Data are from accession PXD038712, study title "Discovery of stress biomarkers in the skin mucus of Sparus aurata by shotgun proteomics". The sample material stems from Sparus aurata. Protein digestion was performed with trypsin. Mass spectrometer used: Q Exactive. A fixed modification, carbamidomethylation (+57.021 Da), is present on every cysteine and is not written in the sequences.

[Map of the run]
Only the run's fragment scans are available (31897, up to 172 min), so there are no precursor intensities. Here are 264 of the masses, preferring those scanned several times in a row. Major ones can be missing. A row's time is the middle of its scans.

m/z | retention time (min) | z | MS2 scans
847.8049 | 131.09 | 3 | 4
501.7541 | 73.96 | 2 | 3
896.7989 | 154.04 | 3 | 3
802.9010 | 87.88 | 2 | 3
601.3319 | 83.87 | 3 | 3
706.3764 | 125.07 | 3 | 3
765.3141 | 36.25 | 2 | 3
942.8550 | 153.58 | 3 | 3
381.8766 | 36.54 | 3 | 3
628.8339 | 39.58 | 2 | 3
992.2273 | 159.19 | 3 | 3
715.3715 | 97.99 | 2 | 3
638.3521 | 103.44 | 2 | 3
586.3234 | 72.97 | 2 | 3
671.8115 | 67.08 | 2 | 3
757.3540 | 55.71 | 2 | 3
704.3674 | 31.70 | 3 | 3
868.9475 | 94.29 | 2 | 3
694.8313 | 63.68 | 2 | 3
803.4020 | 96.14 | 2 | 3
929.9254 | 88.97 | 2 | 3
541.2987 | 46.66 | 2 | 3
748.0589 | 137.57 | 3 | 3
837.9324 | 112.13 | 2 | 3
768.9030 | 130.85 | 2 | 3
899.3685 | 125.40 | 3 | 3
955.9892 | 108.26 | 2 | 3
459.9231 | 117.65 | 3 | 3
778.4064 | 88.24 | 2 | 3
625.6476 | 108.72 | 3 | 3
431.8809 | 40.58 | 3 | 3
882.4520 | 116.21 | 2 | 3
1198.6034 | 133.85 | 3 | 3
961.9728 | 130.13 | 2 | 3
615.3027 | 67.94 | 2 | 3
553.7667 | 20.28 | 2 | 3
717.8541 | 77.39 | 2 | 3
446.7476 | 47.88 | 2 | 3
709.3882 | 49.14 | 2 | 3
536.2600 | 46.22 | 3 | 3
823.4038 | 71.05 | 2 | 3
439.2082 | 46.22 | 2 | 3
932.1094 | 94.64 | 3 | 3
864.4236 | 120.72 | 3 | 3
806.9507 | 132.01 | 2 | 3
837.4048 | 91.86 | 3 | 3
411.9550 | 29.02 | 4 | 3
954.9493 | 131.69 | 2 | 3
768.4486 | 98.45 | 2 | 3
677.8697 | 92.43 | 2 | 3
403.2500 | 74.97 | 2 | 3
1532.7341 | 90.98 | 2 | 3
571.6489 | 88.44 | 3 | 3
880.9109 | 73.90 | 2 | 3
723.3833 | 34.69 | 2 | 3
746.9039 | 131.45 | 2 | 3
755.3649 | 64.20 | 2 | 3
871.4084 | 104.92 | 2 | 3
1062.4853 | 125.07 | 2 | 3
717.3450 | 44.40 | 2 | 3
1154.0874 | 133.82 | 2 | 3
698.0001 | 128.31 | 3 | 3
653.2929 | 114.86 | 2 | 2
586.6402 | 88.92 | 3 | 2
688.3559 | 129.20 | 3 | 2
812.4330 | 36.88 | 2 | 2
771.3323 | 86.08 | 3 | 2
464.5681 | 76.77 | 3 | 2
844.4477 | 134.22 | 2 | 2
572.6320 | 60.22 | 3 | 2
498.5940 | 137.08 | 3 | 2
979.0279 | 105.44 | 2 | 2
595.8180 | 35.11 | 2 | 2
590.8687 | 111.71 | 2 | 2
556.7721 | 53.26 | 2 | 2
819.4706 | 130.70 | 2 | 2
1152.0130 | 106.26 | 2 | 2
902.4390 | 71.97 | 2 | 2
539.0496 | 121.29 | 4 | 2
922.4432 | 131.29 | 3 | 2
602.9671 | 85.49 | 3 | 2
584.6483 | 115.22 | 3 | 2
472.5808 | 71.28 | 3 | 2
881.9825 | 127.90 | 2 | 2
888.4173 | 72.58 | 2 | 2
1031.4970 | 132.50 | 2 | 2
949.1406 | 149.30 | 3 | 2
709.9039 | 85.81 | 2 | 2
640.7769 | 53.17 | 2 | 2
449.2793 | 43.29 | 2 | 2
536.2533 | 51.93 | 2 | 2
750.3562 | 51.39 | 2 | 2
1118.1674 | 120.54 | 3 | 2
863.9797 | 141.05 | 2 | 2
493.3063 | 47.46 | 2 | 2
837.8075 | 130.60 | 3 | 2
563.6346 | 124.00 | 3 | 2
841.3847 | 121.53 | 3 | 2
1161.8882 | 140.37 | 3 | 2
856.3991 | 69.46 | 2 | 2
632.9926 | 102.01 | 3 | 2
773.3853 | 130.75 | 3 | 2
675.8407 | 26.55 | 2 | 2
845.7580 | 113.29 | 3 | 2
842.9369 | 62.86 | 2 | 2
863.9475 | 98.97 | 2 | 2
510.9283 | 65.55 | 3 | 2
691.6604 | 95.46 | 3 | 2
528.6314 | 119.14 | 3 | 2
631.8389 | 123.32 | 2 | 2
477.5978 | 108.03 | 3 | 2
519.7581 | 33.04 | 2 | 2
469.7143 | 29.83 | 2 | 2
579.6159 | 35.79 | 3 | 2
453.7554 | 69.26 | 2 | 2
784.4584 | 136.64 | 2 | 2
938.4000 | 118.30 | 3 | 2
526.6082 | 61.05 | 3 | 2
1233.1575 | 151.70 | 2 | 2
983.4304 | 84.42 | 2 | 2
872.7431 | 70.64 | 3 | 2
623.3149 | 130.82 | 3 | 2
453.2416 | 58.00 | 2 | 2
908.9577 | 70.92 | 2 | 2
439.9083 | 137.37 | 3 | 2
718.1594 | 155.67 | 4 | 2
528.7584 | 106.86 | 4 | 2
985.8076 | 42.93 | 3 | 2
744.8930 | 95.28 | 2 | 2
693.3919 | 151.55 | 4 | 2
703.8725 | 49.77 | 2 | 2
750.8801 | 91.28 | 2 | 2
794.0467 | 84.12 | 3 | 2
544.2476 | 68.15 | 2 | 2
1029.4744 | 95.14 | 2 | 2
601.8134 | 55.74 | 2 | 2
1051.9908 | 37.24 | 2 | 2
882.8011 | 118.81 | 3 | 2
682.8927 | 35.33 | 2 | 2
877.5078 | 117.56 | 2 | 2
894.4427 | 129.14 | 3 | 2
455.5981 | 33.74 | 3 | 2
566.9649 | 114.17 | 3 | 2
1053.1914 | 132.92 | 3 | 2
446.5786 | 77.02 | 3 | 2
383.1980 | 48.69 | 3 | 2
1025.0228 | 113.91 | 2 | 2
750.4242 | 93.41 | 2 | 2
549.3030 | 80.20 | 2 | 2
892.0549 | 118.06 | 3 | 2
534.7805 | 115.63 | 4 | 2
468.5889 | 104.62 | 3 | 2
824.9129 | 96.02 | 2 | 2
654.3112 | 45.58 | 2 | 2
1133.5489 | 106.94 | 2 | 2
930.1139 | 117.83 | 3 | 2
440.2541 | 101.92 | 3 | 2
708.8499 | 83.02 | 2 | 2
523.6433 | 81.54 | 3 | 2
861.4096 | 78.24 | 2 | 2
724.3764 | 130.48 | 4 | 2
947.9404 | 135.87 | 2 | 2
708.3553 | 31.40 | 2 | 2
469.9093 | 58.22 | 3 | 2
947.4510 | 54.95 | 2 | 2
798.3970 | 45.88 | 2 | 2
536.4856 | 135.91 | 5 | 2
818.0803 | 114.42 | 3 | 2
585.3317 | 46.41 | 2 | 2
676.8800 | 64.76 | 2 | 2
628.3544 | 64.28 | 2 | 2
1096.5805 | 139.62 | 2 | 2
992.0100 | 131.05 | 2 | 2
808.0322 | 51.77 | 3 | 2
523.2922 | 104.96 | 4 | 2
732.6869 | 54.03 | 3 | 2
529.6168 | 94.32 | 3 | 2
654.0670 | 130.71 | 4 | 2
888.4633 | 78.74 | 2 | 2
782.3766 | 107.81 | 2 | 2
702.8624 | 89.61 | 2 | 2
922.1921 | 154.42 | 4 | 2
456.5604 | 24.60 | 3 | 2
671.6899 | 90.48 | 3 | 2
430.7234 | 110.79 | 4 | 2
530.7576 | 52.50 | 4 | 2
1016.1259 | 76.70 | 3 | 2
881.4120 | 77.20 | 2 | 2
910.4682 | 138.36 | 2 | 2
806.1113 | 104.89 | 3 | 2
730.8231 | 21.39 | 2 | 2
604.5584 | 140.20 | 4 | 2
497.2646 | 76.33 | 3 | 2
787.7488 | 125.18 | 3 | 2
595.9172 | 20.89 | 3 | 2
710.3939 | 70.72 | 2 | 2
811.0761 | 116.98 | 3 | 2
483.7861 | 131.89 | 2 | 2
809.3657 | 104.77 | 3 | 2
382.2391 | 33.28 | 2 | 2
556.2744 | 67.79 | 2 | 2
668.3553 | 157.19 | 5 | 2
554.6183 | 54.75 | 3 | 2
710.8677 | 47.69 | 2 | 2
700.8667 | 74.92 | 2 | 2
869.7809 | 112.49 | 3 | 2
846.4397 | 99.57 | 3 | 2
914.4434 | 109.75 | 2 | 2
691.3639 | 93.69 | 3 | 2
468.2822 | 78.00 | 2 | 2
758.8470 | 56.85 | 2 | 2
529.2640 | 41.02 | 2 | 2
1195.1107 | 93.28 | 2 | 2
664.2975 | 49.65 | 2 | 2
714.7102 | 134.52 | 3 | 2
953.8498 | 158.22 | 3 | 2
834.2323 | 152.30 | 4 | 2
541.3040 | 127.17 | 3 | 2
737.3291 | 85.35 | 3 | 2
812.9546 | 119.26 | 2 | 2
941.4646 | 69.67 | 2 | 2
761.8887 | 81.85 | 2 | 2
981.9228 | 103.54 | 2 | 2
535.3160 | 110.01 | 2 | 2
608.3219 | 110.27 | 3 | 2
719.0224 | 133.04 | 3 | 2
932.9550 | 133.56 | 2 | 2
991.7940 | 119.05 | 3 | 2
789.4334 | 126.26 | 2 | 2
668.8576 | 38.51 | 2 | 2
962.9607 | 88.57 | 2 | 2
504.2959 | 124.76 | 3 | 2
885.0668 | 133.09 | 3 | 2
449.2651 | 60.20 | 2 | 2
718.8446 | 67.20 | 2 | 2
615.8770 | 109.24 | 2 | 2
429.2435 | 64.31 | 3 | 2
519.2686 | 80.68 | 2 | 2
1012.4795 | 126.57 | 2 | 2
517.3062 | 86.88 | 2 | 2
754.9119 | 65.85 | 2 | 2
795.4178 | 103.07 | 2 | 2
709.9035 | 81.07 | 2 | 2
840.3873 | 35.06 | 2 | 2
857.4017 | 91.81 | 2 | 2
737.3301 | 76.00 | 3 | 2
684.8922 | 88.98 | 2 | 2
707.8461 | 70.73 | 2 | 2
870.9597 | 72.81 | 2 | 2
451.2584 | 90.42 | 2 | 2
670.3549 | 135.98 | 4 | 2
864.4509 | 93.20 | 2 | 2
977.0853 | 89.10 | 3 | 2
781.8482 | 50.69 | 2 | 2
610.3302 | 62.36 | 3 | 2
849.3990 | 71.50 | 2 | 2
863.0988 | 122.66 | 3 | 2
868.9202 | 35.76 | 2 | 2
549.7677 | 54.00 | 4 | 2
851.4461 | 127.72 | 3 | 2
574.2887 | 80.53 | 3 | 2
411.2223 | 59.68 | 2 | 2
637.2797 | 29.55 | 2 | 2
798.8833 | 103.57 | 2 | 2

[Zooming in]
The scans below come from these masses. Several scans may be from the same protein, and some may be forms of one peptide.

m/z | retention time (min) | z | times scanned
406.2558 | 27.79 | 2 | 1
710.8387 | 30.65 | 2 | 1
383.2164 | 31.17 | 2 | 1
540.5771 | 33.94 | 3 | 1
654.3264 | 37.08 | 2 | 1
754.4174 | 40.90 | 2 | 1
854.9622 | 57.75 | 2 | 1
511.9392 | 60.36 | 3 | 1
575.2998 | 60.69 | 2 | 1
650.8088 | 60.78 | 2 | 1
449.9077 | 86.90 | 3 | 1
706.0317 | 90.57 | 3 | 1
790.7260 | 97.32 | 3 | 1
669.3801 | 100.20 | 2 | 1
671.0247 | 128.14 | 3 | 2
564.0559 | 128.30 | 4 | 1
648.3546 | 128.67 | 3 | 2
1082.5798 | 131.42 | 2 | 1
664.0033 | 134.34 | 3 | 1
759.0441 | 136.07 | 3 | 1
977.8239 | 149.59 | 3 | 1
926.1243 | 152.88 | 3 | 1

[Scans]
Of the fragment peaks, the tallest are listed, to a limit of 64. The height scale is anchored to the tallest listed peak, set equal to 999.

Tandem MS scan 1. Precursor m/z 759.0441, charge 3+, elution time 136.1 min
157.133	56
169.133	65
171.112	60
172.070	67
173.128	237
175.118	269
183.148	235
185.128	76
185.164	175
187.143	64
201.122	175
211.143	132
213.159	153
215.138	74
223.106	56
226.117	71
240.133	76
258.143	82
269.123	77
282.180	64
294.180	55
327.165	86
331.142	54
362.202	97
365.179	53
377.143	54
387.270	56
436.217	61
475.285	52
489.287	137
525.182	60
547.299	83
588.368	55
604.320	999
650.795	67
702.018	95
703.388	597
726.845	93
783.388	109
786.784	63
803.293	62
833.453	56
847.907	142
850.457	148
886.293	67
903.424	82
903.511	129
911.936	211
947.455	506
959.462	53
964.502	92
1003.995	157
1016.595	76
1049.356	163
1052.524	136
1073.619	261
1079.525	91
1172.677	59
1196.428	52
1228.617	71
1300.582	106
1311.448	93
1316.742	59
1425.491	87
Peptide: GNPLAQEIMSLYQEPDGTRR - 99%
From: poly(A)-specific ribonuclease (CNOT6, A0A671WRX2)
Matched peaks: b2 = 172.070, y1 = 175.118, b3 = 269.123, internal PLA = 282.180, b4-NH3 = 365.179, b5-NH3 = 436.217, y4 = 489.287, y18+++ = 702.018, y12++ = 726.845, y13++ = 783.388, y14++ = 847.907, y15-NH3++ = 903.424, y15++ = 911.936, y16++ = 947.455, y17++ = 1003.995, y18++ = 1052.524

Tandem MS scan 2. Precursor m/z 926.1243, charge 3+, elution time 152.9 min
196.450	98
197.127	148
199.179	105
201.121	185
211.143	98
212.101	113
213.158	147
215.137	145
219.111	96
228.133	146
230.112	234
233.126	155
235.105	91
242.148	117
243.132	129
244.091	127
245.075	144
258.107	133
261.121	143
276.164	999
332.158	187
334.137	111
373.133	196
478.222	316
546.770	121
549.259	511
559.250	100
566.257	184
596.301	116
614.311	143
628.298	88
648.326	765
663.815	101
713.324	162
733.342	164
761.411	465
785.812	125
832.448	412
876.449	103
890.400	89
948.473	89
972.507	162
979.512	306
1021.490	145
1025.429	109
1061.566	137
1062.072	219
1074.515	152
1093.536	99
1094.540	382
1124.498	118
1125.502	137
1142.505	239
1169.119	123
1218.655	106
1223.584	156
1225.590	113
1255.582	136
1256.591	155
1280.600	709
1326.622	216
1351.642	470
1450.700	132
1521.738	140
Peptide: FSPYAFN[Deamidated]GGTVLAVAGEDFAIVASDTR - 90%
From: Proteasome subunit beta (PSMB1, A0A671U3W2)
Matched peaks: internal TV = 201.121, internal VL = 213.158, internal AF = 219.111, internal VAG = 228.133, internal PY-CO = 233.126, b2 = 235.105, internal AVA = 242.148, internal ED = 245.075, internal AGE = 258.107, internal PY = 261.121, y2 = 276.164, b3 = 332.158, internal AFN[Deamidated] = 334.137, internal AGED = 373.133, y4 = 478.222, y5 = 549.259, b5 = 566.257, y6 = 648.326, b6 = 713.324, y7 = 761.411, y8 = 832.448, y9 = 979.512, b10-H2O = 1025.429, y10 = 1094.540, b11-H2O = 1124.498, b11-H2O iso1 = 1125.502, b11 = 1142.505, y11 = 1223.584, b12 = 1255.582, b12 iso1 = 1256.591, y12 = 1280.600, b13 = 1326.622, y13 = 1351.642, y14 = 1450.700, y15 = 1521.738

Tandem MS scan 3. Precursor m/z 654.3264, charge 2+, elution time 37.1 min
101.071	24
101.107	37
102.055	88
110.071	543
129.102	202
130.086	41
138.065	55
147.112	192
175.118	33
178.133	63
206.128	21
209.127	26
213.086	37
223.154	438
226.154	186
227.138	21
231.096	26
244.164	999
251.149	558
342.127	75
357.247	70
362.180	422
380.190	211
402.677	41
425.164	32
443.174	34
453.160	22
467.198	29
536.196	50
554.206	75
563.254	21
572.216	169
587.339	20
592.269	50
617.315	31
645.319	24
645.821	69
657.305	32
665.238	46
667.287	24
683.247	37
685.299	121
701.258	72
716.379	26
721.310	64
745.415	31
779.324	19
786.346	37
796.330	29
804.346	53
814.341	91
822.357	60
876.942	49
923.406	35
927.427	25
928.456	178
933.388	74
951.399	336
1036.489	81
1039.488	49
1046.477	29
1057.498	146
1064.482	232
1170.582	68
Peptide: HLEPDETEIPK - 99%
From: Nuclear GTPase SLIP-GC-like (LOC115575308, A0A671Y207)
Matched peaks: Imm-K = 101.107, Imm-E = 102.055, Imm-H = 110.071, y1-H2O = 129.102, y1-NH3 = 130.086, y1 = 147.112, internal PD = 213.086, a2 = 223.154, y2-H2O = 226.154, y2-NH3 = 227.138, internal ET = 231.096, y2 = 244.164, b2 = 251.149, internal EPD = 342.127, y3 = 357.247, b3-H2O = 362.180, b3 = 380.190, b7-H2O++ = 402.677, internal PDET = 443.174, b8-H2O++ = 467.198, internal PDETE = 572.216, y5 = 587.339, b5 = 592.269, precursor-H2O++ = 645.319, internal PDETEI = 685.299, y6 = 716.379, b6 = 721.310, b7-H2O = 804.346, b7 = 822.357, a8 = 923.406, y8 = 928.456, b8-H2O = 933.388, b8 = 951.399, a9 = 1036.489, y9-H2O = 1039.488, b9-H2O = 1046.477, y9 = 1057.498, b9 = 1064.482, y10 = 1170.582

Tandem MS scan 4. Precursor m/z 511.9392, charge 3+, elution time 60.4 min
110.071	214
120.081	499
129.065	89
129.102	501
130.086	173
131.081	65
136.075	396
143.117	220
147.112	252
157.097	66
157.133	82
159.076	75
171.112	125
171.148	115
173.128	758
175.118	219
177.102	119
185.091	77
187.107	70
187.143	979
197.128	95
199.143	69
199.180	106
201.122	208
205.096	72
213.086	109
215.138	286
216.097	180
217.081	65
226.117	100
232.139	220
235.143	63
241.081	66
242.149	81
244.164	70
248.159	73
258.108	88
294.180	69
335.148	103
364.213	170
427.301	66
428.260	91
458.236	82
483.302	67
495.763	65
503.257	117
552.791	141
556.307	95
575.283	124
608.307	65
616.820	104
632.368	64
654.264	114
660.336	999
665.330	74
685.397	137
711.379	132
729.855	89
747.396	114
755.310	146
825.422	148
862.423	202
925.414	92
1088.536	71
Peptide: TLSQVYDRLPEGR - 99%
From: Rhophilin, Rho GTPase binding protein 2 (RHPN2, A0A671TLT5)
Matched peaks: Imm-Y = 136.075, y1 = 175.118, a2 = 187.143, b2-H2O = 197.128, b2 = 215.138, y2 = 232.139, y6++ = 364.213, y4 = 458.236, y8++ = 503.257, y9++ = 552.791, y10-NH3++ = 608.307, y10++ = 616.820, y11++ = 660.336, y7-NH3 = 825.422

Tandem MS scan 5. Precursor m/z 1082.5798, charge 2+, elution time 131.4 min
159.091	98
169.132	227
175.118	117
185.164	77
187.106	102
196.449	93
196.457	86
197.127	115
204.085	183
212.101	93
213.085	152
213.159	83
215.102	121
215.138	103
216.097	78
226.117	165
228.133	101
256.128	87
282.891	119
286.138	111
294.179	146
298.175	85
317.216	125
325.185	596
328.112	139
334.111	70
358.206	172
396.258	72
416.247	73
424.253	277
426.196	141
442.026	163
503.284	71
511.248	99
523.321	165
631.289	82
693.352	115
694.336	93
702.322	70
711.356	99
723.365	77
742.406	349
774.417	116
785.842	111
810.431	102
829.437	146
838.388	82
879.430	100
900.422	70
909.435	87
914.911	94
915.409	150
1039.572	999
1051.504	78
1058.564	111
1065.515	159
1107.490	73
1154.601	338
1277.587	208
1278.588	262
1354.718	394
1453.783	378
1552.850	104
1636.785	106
Peptide: GETPVQVVSLDPLSPAAADGLK - 90%
From: Rhophilin, Rho GTPase binding protein 2 (RHPN2, A0A671TLT5)
Matched peaks: internal SPA = 256.128, internal DGL = 286.138, internal TPV = 298.175, y3 = 317.216, internal PVQ = 325.185, internal PVQV = 424.253, internal PAAAD = 426.196, y5 = 503.284, internal PVQVV = 523.321, b7-H2O = 693.352, b7-NH3 = 694.336, y8 = 742.406, b8 = 810.431, y9 = 829.437, y11 = 1039.572, y12 = 1154.601, y14 = 1354.718, y15 = 1453.783, y16 = 1552.850

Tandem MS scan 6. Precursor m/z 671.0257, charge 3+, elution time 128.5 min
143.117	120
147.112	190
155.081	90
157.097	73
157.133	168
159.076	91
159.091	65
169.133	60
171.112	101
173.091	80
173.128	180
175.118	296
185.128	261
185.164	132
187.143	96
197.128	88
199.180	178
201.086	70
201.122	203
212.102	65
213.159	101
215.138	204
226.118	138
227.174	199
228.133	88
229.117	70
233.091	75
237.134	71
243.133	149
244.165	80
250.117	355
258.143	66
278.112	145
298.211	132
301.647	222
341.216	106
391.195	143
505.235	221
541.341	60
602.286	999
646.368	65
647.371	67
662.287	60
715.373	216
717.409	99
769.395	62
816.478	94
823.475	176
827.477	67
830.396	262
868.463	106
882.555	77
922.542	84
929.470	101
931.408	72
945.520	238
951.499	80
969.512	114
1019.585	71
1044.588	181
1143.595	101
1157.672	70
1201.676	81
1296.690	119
Peptide: NYLLQHVTIVDLPGTGDR - 99%
From: Nuclear GTPase SLIP-GC-like (LOC115575308, A0A671Y207)
Matched peaks: y1 = 175.118, a2 = 250.117, b2 = 278.112, y6++ = 301.647, b3 = 391.195, y5 = 505.235, y6 = 602.286, y7 = 715.373, b6 = 769.395, y8 = 830.396, b7 = 868.463, y9 = 929.470, b8-H2O = 951.499, b8 = 969.512, y11 = 1143.595, b11 = 1296.690

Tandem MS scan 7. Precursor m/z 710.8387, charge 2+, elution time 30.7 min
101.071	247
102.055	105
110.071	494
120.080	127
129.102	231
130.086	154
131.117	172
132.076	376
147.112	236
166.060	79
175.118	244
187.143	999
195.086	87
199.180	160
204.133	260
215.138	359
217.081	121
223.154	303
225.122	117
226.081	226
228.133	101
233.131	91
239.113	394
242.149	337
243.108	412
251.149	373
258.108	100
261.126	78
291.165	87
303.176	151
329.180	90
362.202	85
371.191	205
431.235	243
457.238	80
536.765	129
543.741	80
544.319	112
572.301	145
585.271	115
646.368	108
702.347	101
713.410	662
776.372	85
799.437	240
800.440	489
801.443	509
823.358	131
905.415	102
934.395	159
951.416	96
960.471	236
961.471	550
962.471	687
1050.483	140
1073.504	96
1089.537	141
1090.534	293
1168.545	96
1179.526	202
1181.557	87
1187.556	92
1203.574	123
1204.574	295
Peptide: IQEVQNTMDASGK - 99%
From: E3 ubiquitin-protein ligase TRIM39-like (LOC115568980, A0A671WH10)
Matched peaks: Imm-Q = 101.071, Imm-E = 102.055, y1-H2O = 129.102, y1-NH3 = 130.086, y1 = 147.112, y2 = 204.133, b2-NH3 = 225.122, b2 = 242.149, y3 = 291.165, y4 = 362.202, b3 = 371.191, y8 = 823.358, y9-NH3 = 934.395, y9 = 951.416, y10 = 1050.483, y11 = 1179.526

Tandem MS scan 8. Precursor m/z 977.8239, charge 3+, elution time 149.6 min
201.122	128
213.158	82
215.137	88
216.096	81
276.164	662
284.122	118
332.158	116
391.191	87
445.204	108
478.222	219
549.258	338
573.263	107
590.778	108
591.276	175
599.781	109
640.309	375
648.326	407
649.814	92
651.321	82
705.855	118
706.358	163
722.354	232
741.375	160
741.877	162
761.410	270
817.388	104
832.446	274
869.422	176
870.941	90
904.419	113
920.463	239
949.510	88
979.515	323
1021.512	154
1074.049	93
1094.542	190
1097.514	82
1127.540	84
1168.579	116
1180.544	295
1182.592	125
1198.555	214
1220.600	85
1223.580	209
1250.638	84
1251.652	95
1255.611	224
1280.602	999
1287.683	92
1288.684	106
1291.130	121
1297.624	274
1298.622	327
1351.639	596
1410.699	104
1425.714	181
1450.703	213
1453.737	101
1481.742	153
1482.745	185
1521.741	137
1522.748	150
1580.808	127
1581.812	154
Relative to scan 2, this peptide measures about 155.10 Da heavier. Shared peaks include scan 2's y8, y9, y10, y11, y12, y13, y14 and y15. Shifted by that mass: scan 2's b11 to 1297.624 (b12 here), b12 to 1410.699 (b13 here), b13 to 1481.742 (b14 here).
Peptide: RFSPYAFNGGTVLAVAGEDFAIVASDTR - 99%
From: Proteasome subunit beta (PSMB1, A0A671U3W2)
Matched peaks: internal TV = 201.122, internal VL = 213.158, internal GGT = 216.096, y2 = 276.164, internal FSP = 332.158, y3 = 391.191, y4 = 478.222, y5 = 549.258, b11-H2O++ = 590.778, b11++ = 599.781, b12-H2O++ = 640.309, y6 = 648.326, b5 = 651.321, b13++ = 705.855, b13++ iso1 = 706.358, b6 = 722.354, b14++ = 741.375, b14++ iso1 = 741.877, y7 = 761.410, y8 = 832.446, b7 = 869.422, y9 = 979.515, y10 = 1094.542, b10 = 1097.514, b11-H2O = 1180.544, b11 = 1198.555, y11 = 1223.580, y12 = 1280.602, b12 = 1297.624, b12 iso1 = 1298.622, y13 = 1351.639, b13 = 1410.699, y14 = 1450.703, b14 = 1481.742, b14 iso1 = 1482.745, y15 = 1521.741, y15 iso1 = 1522.748, b15 = 1580.808, b15 iso1 = 1581.812

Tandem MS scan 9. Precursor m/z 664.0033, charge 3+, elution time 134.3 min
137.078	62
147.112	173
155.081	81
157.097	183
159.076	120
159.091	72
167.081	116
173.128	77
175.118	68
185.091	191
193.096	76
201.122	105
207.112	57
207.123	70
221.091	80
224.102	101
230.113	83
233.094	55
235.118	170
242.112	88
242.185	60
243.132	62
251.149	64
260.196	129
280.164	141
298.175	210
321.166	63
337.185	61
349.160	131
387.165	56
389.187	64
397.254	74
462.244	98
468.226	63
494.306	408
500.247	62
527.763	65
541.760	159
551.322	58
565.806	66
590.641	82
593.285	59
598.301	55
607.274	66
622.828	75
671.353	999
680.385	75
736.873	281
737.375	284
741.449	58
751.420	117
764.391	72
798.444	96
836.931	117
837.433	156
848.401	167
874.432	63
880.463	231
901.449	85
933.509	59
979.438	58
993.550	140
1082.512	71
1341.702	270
Peptide: no confident match

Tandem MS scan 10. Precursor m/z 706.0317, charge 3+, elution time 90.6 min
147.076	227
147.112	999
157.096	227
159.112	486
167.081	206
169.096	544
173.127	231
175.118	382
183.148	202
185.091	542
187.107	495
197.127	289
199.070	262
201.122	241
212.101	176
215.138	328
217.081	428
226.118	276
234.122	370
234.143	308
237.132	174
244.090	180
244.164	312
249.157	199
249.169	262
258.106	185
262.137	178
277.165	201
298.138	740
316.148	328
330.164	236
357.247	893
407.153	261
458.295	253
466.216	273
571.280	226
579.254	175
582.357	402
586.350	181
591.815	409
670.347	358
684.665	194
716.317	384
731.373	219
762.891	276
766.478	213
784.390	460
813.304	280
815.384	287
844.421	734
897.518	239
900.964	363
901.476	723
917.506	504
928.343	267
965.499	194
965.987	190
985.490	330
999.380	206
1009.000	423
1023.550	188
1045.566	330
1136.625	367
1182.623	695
Peptide: VSEIYDQVHQSMIQTPIK - 99%
From: Rhophilin, Rho GTPase binding protein 2 (RHPN2, A0A671TLT5)
Matched peaks: y1 = 147.112, a2 = 159.112, b2-H2O = 169.096, b2 = 187.107, internal SE-H2O = 199.070, internal SE = 217.081, internal VH = 237.132, internal DQ = 244.090, b3-H2O = 298.138, b3 = 316.148, internal SEI = 330.164, y3 = 357.247, internal YDQ = 407.153, y4 = 458.295, y5 = 586.350, y10++ = 591.815, y13++ = 762.891, y14++ = 844.421, y15++ = 900.964, y8 = 917.506, b17++ = 985.490, y17++ = 1009.000, y9 = 1045.566, y10 = 1182.623

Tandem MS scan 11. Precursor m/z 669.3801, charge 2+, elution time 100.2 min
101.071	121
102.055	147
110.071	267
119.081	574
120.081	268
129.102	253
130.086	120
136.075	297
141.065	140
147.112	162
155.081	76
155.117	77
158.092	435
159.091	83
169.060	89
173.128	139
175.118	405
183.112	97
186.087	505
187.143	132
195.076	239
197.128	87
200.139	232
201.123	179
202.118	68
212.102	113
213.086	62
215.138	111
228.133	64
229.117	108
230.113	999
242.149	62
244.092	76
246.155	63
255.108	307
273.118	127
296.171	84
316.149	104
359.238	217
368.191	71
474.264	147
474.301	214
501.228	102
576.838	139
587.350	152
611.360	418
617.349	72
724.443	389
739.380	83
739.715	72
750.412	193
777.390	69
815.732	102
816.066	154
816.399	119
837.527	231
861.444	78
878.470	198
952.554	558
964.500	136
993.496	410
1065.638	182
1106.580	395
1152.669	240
Peptide: NASIDILHSIVR - 99%
From: Proteasome 26S subunit, non-ATPase 11b (PSMD11, A0A671XNT5)
Matched peaks: Imm-H = 110.071, a2 = 158.092, b2-NH3 = 169.060, y1 = 175.118, b2 = 186.087, b3-H2O = 255.108, b3 = 273.118, internal SID = 316.149, b4-H2O = 368.191, y4 = 474.301, b5 = 501.228, y10++ = 576.838, y5 = 611.360, y6 = 724.443, y7 = 837.527, y8 = 952.554, y9 = 1065.638, y10 = 1152.669
Likely interfering peptide: TQIDQYIDLAR [z=2] - b2 = 230.113, y2 = 246.155, y3 = 359.238, y4 = 474.264, y5 = 587.350, y6 = 750.412, y7 = 878.470, y8 = 993.496, y9 = 1106.580

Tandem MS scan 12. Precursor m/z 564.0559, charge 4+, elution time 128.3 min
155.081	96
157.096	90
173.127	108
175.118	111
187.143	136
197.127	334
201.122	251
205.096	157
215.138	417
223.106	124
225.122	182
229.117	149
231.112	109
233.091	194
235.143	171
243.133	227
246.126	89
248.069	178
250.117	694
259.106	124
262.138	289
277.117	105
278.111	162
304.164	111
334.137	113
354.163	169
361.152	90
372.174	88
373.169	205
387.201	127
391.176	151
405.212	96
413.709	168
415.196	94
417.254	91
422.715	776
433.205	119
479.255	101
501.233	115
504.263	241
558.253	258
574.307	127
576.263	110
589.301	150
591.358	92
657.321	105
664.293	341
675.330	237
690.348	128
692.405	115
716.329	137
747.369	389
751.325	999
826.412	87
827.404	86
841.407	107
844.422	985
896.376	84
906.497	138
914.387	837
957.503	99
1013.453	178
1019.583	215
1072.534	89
Relative to scan 6, this peptide measures about 242.14 Da heavier. The peaks in common include scan 6's b2. Moved by the same mass, divided by the ion's charge: that scan's y1 to 417.254 (y3 here), y5 to 747.369 (y7 here), y6 to 844.422 (y8 here), y6++ to 422.715 (y8++ here), y7 to 957.503 (y9 here).
Peptide: NYLLQHVTIVDLPGTGDRNK - 90%
From: Nuclear GTPase SLIP-GC-like (LOC115575308, A0A671Y207)
Matched peaks: a2 = 250.117, b2 = 278.111, y8-H2O++ = 413.709, y3 = 417.254, y8++ = 422.715, y9++ = 479.255, y5 = 589.301, y6 = 690.348, y7 = 747.369, y8-H2O = 826.412, y8 = 844.422, y9 = 957.503, y10 = 1072.534
Likely interfering peptide: ELEFGVVYSCLEDK [z=3] - b2 = 243.133, y2 = 262.138, b3 = 372.174, y4 = 504.263, b5 = 576.263, y5 = 664.293, b6 = 675.330, y6 = 751.325, y7 = 914.387, y8 = 1013.453

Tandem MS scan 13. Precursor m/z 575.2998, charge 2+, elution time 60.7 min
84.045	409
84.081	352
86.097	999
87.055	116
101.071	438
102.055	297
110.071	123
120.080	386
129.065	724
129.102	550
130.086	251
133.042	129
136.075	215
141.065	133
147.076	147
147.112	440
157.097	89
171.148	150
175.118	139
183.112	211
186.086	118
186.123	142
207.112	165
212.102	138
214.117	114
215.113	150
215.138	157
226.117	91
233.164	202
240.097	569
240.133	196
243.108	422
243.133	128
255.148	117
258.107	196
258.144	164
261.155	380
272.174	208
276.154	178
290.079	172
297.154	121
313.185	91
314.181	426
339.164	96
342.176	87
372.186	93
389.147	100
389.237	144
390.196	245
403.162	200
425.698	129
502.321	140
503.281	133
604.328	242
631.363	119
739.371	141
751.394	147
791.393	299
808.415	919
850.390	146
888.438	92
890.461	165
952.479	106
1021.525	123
Peptide: GAGGVGFTLEGGK - 99%
From: Interleukin 16 (IL16, A0A671TQB0)
Matched peaks: Imm-E-H2O = 84.045, Imm-K-NH3 = 84.081, Imm-L/I = 86.097, a2 = 101.071, Imm-E = 102.055, Imm-F = 120.080, b2 = 129.065, y1-H2O = 129.102, y1-NH3 = 130.086, y1 = 147.112, internal GV = 157.097, b3 = 186.086, y2-H2O = 186.123, internal GGV = 214.117, a4 = 215.113, internal TL = 215.138, b4 = 243.108, internal LE = 243.133, y3 = 261.155, a5 = 314.181, b5 = 342.176, y4-H2O = 372.186, y4 = 390.196, y5 = 503.281, y6 = 604.328, y7 = 751.394, y8-NH3 = 791.393, y8 = 808.415, y9-NH3 = 890.461, y11 = 1021.525

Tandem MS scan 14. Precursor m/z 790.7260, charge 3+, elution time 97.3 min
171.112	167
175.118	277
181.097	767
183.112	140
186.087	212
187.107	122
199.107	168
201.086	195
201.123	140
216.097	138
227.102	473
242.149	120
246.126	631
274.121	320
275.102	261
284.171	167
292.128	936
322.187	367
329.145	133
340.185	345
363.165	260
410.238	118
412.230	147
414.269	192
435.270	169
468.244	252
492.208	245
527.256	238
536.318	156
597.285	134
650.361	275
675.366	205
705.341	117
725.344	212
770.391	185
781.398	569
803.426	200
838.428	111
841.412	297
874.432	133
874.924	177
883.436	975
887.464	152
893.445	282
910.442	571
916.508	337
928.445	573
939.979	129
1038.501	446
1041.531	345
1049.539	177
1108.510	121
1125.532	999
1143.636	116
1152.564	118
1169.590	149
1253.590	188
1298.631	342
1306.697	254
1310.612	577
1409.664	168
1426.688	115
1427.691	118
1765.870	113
Peptide: YQAEIPELQEQLSSQVDQHK - 99%
From: Mitotic deacetylase associated SANT domain protein a (MIDEAS, A0A671W0L5)
Matched peaks: b2-H2O = 274.121, b2-NH3 = 275.102, y2 = 284.171, b2 = 292.128, internal QAE = 329.145, internal EIP = 340.185, b3 = 363.165, y3 = 412.230, internal PELQ = 468.244, b4 = 492.208, y4 = 527.256, internal PELQE = 597.285, y12-NH3++ = 705.341, internal PELQEQ = 725.344, y13++ = 770.391, y7 = 841.412, y15-H2O++ = 874.432, y15-NH3++ = 874.924, y15++ = 883.436, y8-H2O = 910.442, y8 = 928.445, y16++ = 939.979, y9 = 1041.531, y10-NH3 = 1152.564, y10 = 1169.590, y11 = 1298.631, y12-NH3 = 1409.664, y12 = 1426.688, y12 iso1 = 1427.691, y15 = 1765.870

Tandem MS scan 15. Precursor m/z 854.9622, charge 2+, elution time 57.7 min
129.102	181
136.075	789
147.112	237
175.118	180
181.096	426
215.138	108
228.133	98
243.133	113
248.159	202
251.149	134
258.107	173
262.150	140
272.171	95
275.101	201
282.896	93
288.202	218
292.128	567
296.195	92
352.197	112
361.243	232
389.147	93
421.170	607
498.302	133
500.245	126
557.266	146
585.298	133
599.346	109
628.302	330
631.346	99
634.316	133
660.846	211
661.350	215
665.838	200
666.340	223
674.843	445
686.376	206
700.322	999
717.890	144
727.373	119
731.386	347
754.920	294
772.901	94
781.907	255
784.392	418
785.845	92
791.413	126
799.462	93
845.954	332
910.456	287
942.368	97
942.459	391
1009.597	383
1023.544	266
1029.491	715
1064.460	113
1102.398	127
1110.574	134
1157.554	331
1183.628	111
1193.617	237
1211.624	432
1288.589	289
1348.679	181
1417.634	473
Peptide: AELRDDPIISTHLTK - 99%
From: a variant or close relative of Proteasome 26S subunit, non-ATPase 11b (PSMD11, A0A671XNT5)
Matched peaks: y1-H2O = 129.102, y1 = 147.112, internal LT = 215.138, internal EL = 243.133, y2 = 248.159, internal HL = 251.149, internal THL = 352.197, y3 = 361.243, y4 = 498.302, internal LRDD = 500.245, b5 = 585.298, y5 = 599.346, b12-H2O++ = 665.838, b12-H2O++ iso1 = 666.340, b12++ = 674.843, y6 = 686.376, b6 = 700.322, b13++ = 731.386, y13++ = 754.920, b14-H2O++ = 772.901, b14++ = 781.907, y7 = 799.462, precursor-H2O++ = 845.954, b8 = 910.456, y9 = 1009.597, b9 = 1023.544, b10 = 1110.574, a11 = 1183.628, b11-H2O = 1193.617, b11 = 1211.624, b12 = 1348.679

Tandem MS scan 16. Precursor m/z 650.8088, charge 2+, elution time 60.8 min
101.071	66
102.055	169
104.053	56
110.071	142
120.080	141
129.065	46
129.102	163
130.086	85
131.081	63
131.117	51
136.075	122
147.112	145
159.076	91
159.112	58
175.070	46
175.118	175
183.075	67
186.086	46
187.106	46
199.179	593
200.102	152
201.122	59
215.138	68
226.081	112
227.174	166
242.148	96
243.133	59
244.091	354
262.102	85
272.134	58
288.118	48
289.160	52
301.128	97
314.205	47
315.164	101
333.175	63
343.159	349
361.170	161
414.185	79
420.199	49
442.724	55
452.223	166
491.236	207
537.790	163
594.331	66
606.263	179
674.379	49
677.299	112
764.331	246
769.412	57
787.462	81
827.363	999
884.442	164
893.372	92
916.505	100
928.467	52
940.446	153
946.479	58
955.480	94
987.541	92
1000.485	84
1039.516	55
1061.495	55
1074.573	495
Peptide: SSSVIPYDYNR - 99%
From: Receptor-type tyrosine-protein phosphatase C (ptprc, A0A671Y4P1)
Matched peaks: Imm-Y = 136.075, b2 = 175.070, y1 = 175.118, b3-H2O = 244.091, b3 = 262.102, y2-NH3 = 272.134, y2 = 289.160, a4 = 333.175, b4-H2O = 343.159, b4 = 361.170, y6++ = 414.185, y3 = 452.223, y6 = 827.363, y7 = 940.446, y8 = 1039.516

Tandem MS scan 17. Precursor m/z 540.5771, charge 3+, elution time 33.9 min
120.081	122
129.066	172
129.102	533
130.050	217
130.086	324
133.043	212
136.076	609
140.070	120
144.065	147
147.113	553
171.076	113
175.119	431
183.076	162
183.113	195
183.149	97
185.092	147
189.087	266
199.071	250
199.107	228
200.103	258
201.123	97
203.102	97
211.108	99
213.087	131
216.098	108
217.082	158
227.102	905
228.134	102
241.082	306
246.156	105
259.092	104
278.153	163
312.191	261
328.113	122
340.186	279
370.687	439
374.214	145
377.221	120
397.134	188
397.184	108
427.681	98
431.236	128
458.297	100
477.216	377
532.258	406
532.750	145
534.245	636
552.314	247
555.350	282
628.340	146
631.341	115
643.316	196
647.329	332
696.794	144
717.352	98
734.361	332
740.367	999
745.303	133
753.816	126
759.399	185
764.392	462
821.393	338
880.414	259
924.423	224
Peptide: LNSEDHCPDYTIR - 99%
From: Receptor-type tyrosine-protein phosphatase C (ptprc, A0A671Y4P1)
Matched peaks: Imm-C(cam) = 133.043, Imm-Y = 136.076, y1 = 175.119, b2-NH3 = 211.108, b2 = 228.134, y4 = 552.314, y11++ = 696.794, y12-NH3++ = 745.303, y12++ = 753.816, y6 = 764.392, y7 = 924.423

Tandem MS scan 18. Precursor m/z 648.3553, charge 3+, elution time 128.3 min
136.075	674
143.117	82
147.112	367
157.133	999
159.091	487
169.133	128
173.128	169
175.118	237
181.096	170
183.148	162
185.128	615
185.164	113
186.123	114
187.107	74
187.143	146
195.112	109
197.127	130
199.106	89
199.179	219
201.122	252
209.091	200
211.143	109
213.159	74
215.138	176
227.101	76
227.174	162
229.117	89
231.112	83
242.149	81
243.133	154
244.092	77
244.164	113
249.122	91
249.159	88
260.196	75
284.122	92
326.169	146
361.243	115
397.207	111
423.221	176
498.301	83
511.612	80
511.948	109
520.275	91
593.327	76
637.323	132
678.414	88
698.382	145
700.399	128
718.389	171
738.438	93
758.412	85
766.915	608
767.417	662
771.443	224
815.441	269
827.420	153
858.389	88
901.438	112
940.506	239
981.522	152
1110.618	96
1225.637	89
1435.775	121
Peptide: AIEPPPLDAVIEAEHTLK - 99%
From: RNA helicase (DHX9, A0A671U4Q9)
Matched peaks: y1 = 147.112, a2 = 157.133, b2 = 185.128, y2 = 260.196, internal PLD = 326.169, y3 = 361.243, internal PLDA = 397.207, internal PPLD = 423.221, y4 = 498.301, internal PPPLD = 520.275, internal PPLDAV = 593.327, y6 = 698.382, b7-H2O = 700.399, y13++ = 718.389, y14++ = 766.915, y14++ iso1 = 767.417, y15++ = 815.441, y7 = 827.420, y8 = 940.506, y10 = 1110.618, y11 = 1225.637, y13 = 1435.775

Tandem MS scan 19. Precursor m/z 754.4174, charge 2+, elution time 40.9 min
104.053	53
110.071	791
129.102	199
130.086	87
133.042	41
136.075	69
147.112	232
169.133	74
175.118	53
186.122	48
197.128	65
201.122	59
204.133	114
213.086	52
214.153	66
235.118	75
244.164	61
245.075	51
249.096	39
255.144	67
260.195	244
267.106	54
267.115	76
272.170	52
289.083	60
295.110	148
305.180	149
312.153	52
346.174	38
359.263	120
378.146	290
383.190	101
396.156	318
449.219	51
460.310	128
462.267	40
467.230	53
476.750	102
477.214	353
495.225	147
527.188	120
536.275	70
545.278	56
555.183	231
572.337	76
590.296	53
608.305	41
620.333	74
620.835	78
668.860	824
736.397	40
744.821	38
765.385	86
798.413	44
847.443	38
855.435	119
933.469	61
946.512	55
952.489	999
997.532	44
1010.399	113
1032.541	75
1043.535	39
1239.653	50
Peptide: none found

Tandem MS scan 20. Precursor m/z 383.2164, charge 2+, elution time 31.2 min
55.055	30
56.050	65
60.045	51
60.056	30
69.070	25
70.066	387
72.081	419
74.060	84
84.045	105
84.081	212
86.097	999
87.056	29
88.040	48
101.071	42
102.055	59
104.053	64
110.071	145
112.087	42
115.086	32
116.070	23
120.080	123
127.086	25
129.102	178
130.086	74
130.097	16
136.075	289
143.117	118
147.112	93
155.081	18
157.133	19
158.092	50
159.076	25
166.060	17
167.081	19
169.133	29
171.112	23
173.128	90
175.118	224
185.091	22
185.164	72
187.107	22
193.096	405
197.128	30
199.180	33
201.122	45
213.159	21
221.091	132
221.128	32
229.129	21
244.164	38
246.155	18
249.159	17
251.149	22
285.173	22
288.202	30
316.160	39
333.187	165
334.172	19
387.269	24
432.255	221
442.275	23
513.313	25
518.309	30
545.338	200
Peptide: GYLVSAR - 99%
From: Glutamate--cysteine ligase regulatory subunit (gclm, A0A671VHV3)
Matched peaks: Imm-S = 60.045, Imm-V = 72.081, Imm-L/I = 86.097, Imm-R-NH3 = 112.087, Imm-Y = 136.075, y1-NH3 = 158.092, internal SA = 159.076, y1 = 175.118, internal LV-CO = 185.164, internal VS = 187.107, a2 = 193.096, internal LV = 213.159, b2 = 221.091, y2-NH3 = 229.129, y2 = 246.155, y3 = 333.187, b3 = 334.172, y4 = 432.255, y5 = 545.338

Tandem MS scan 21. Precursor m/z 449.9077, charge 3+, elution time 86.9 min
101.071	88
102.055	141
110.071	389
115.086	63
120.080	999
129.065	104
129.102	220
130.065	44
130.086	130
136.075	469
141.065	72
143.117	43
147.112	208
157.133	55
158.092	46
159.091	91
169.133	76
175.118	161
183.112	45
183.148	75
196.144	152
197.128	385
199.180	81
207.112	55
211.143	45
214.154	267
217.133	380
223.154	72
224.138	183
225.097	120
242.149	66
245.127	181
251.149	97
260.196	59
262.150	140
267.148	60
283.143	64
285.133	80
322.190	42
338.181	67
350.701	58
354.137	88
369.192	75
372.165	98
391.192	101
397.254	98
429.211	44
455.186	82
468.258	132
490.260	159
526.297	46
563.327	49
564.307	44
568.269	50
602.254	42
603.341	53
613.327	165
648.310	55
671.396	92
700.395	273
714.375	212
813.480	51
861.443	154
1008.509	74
Peptide: YFSHLPLVESR - 99%
From: Rhophilin, Rho GTPase binding protein 2 (RHPN2, A0A671TLT5)
Matched peaks: Imm-E = 102.055, Imm-H = 110.071, Imm-F = 120.080, Imm-Y = 136.075, y1-NH3 = 158.092, y1 = 175.118, y2 = 262.150, a2 = 283.143, internal SHL = 338.181, y6++ = 350.701, internal FSH = 372.165, y3 = 391.192, y4 = 490.260, y5 = 603.341, b5 = 648.310, y6 = 700.395, y7 = 813.480
Likely interfering peptide: QLPFFTSEHIK [z=3] - y1 = 147.112, b2 = 242.149, y2 = 260.196, y3 = 397.254, y4 = 526.297, y5 = 613.327, y6 = 714.375, y7 = 861.443, y8 = 1008.509

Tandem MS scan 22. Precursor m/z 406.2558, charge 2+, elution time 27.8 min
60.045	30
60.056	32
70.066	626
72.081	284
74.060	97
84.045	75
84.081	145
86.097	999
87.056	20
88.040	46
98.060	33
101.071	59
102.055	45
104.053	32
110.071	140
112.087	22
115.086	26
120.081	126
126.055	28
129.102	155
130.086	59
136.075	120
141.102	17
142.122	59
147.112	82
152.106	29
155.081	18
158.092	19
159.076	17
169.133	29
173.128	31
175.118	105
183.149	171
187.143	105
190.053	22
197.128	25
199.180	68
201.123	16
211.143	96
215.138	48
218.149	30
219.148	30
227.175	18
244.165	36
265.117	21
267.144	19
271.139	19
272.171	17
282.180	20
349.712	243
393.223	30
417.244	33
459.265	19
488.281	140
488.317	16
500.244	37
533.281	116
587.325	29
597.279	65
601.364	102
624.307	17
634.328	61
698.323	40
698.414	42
Peptide: LPLAAQAK - 99%
From: Ubiquitin-protein ligase E3A (UBE3A, A0A671UCN4)
Matched peaks: Imm-P = 70.066, Imm-Q-NH3 = 84.045, Imm-K-NH3 = 84.081, Imm-L/I = 86.097, Imm-Q = 101.071, y1-H2O = 129.102, y1-NH3 = 130.086, y1 = 147.112, a2 = 183.149, y2-NH3 = 201.123, b2 = 211.143, y2 = 218.149, internal AAQ = 271.139, internal PLA = 282.180, y7++ = 349.712, y4 = 417.244, y5 = 488.281, y6 = 601.364, y7 = 698.414

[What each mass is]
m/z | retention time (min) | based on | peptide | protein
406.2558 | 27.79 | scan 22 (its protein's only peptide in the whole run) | LPLAAQAK | UBE3A (rests on one peptide)
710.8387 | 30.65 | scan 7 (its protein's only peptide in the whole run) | IQEVQNTMDASGK | E3 ubiquitin-protein ligase TRIM39-like (A0A671WH10) (rests on one peptide)
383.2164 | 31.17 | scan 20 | GYLVSAR | gclm
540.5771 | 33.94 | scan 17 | LNSEDHCPDYTIR | ptprc
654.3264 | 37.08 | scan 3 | HLEPDETEIPK | Nuclear GTPase SLIP-GC-like (A0A671Y207)
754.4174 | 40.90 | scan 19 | unassigned | -
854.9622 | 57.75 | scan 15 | AELRDDPIISTHLTK | a variant or close relative of PSMD11
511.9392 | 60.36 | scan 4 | TLSQVYDRLPEGR | RHPN2
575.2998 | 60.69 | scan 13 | GAGGVGFTLEGGK | IL16
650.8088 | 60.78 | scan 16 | SSSVIPYDYNR | ptprc
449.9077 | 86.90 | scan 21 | YFSHLPLVESR | RHPN2
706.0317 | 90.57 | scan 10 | VSEIYDQVHQSMIQTPIK | RHPN2
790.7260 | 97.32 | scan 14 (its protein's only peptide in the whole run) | YQAEIPELQEQLSSQVDQHK | MIDEAS (rests on one peptide)
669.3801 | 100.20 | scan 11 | NASIDILHSIVR | PSMD11
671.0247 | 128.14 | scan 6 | NYLLQHVTIVDLPGTGDR | Nuclear GTPase SLIP-GC-like (A0A671Y207)
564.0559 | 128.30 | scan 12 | NYLLQHVTIVDLPGTGDRNK | Nuclear GTPase SLIP-GC-like (A0A671Y207)
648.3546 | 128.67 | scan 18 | AIEPPPLDAVIEAEHTLK | DHX9
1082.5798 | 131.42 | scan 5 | GETPVQVVSLDPLSPAAADGLK | RHPN2
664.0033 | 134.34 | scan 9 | unassigned | -
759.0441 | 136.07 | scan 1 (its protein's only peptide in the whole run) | GNPLAQEIMSLYQEPDGTRR | CNOT6 (rests on one peptide)
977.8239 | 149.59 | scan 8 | RFSPYAFNGGTVLAVAGEDFAIVASDTR | PSMB1
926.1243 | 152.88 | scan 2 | FSPYAFN[Deamidated]GGTVLAVAGEDFAIVASDTR | PSMB1

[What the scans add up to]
- Scans 2 and 8: 2 peptides of Proteasome subunit beta (PSMB1, A0A671U3W2). These scans cover residues 25-52 of its 237 residues.
- Scans 3, 6 and 12: 3 peptides of Nuclear GTPase SLIP-GC-like (LOC115575308, A0A671Y207). These scans cover residues 353-372 and 493-503 of its 836 residues.
- Scans 4, 5, 10 and 21: 4 peptides of Rhophilin, Rho GTPase binding protein 2 (RHPN2, A0A671TLT5). These scans cover residues 173-183, 316-333, 380-392 and 531-552 of its 687 residues.
- Scans 11 and 15: 2 peptides of Proteasome 26S subunit, non-ATPase 11b (PSMD11, A0A671XNT5) or of its close relatives.
- Scans 16 and 17: 2 peptides of Receptor-type tyrosine-protein phosphatase C (ptprc, A0A671Y4P1). These scans cover residues 821-833 and 1012-1022 of its 1361 residues.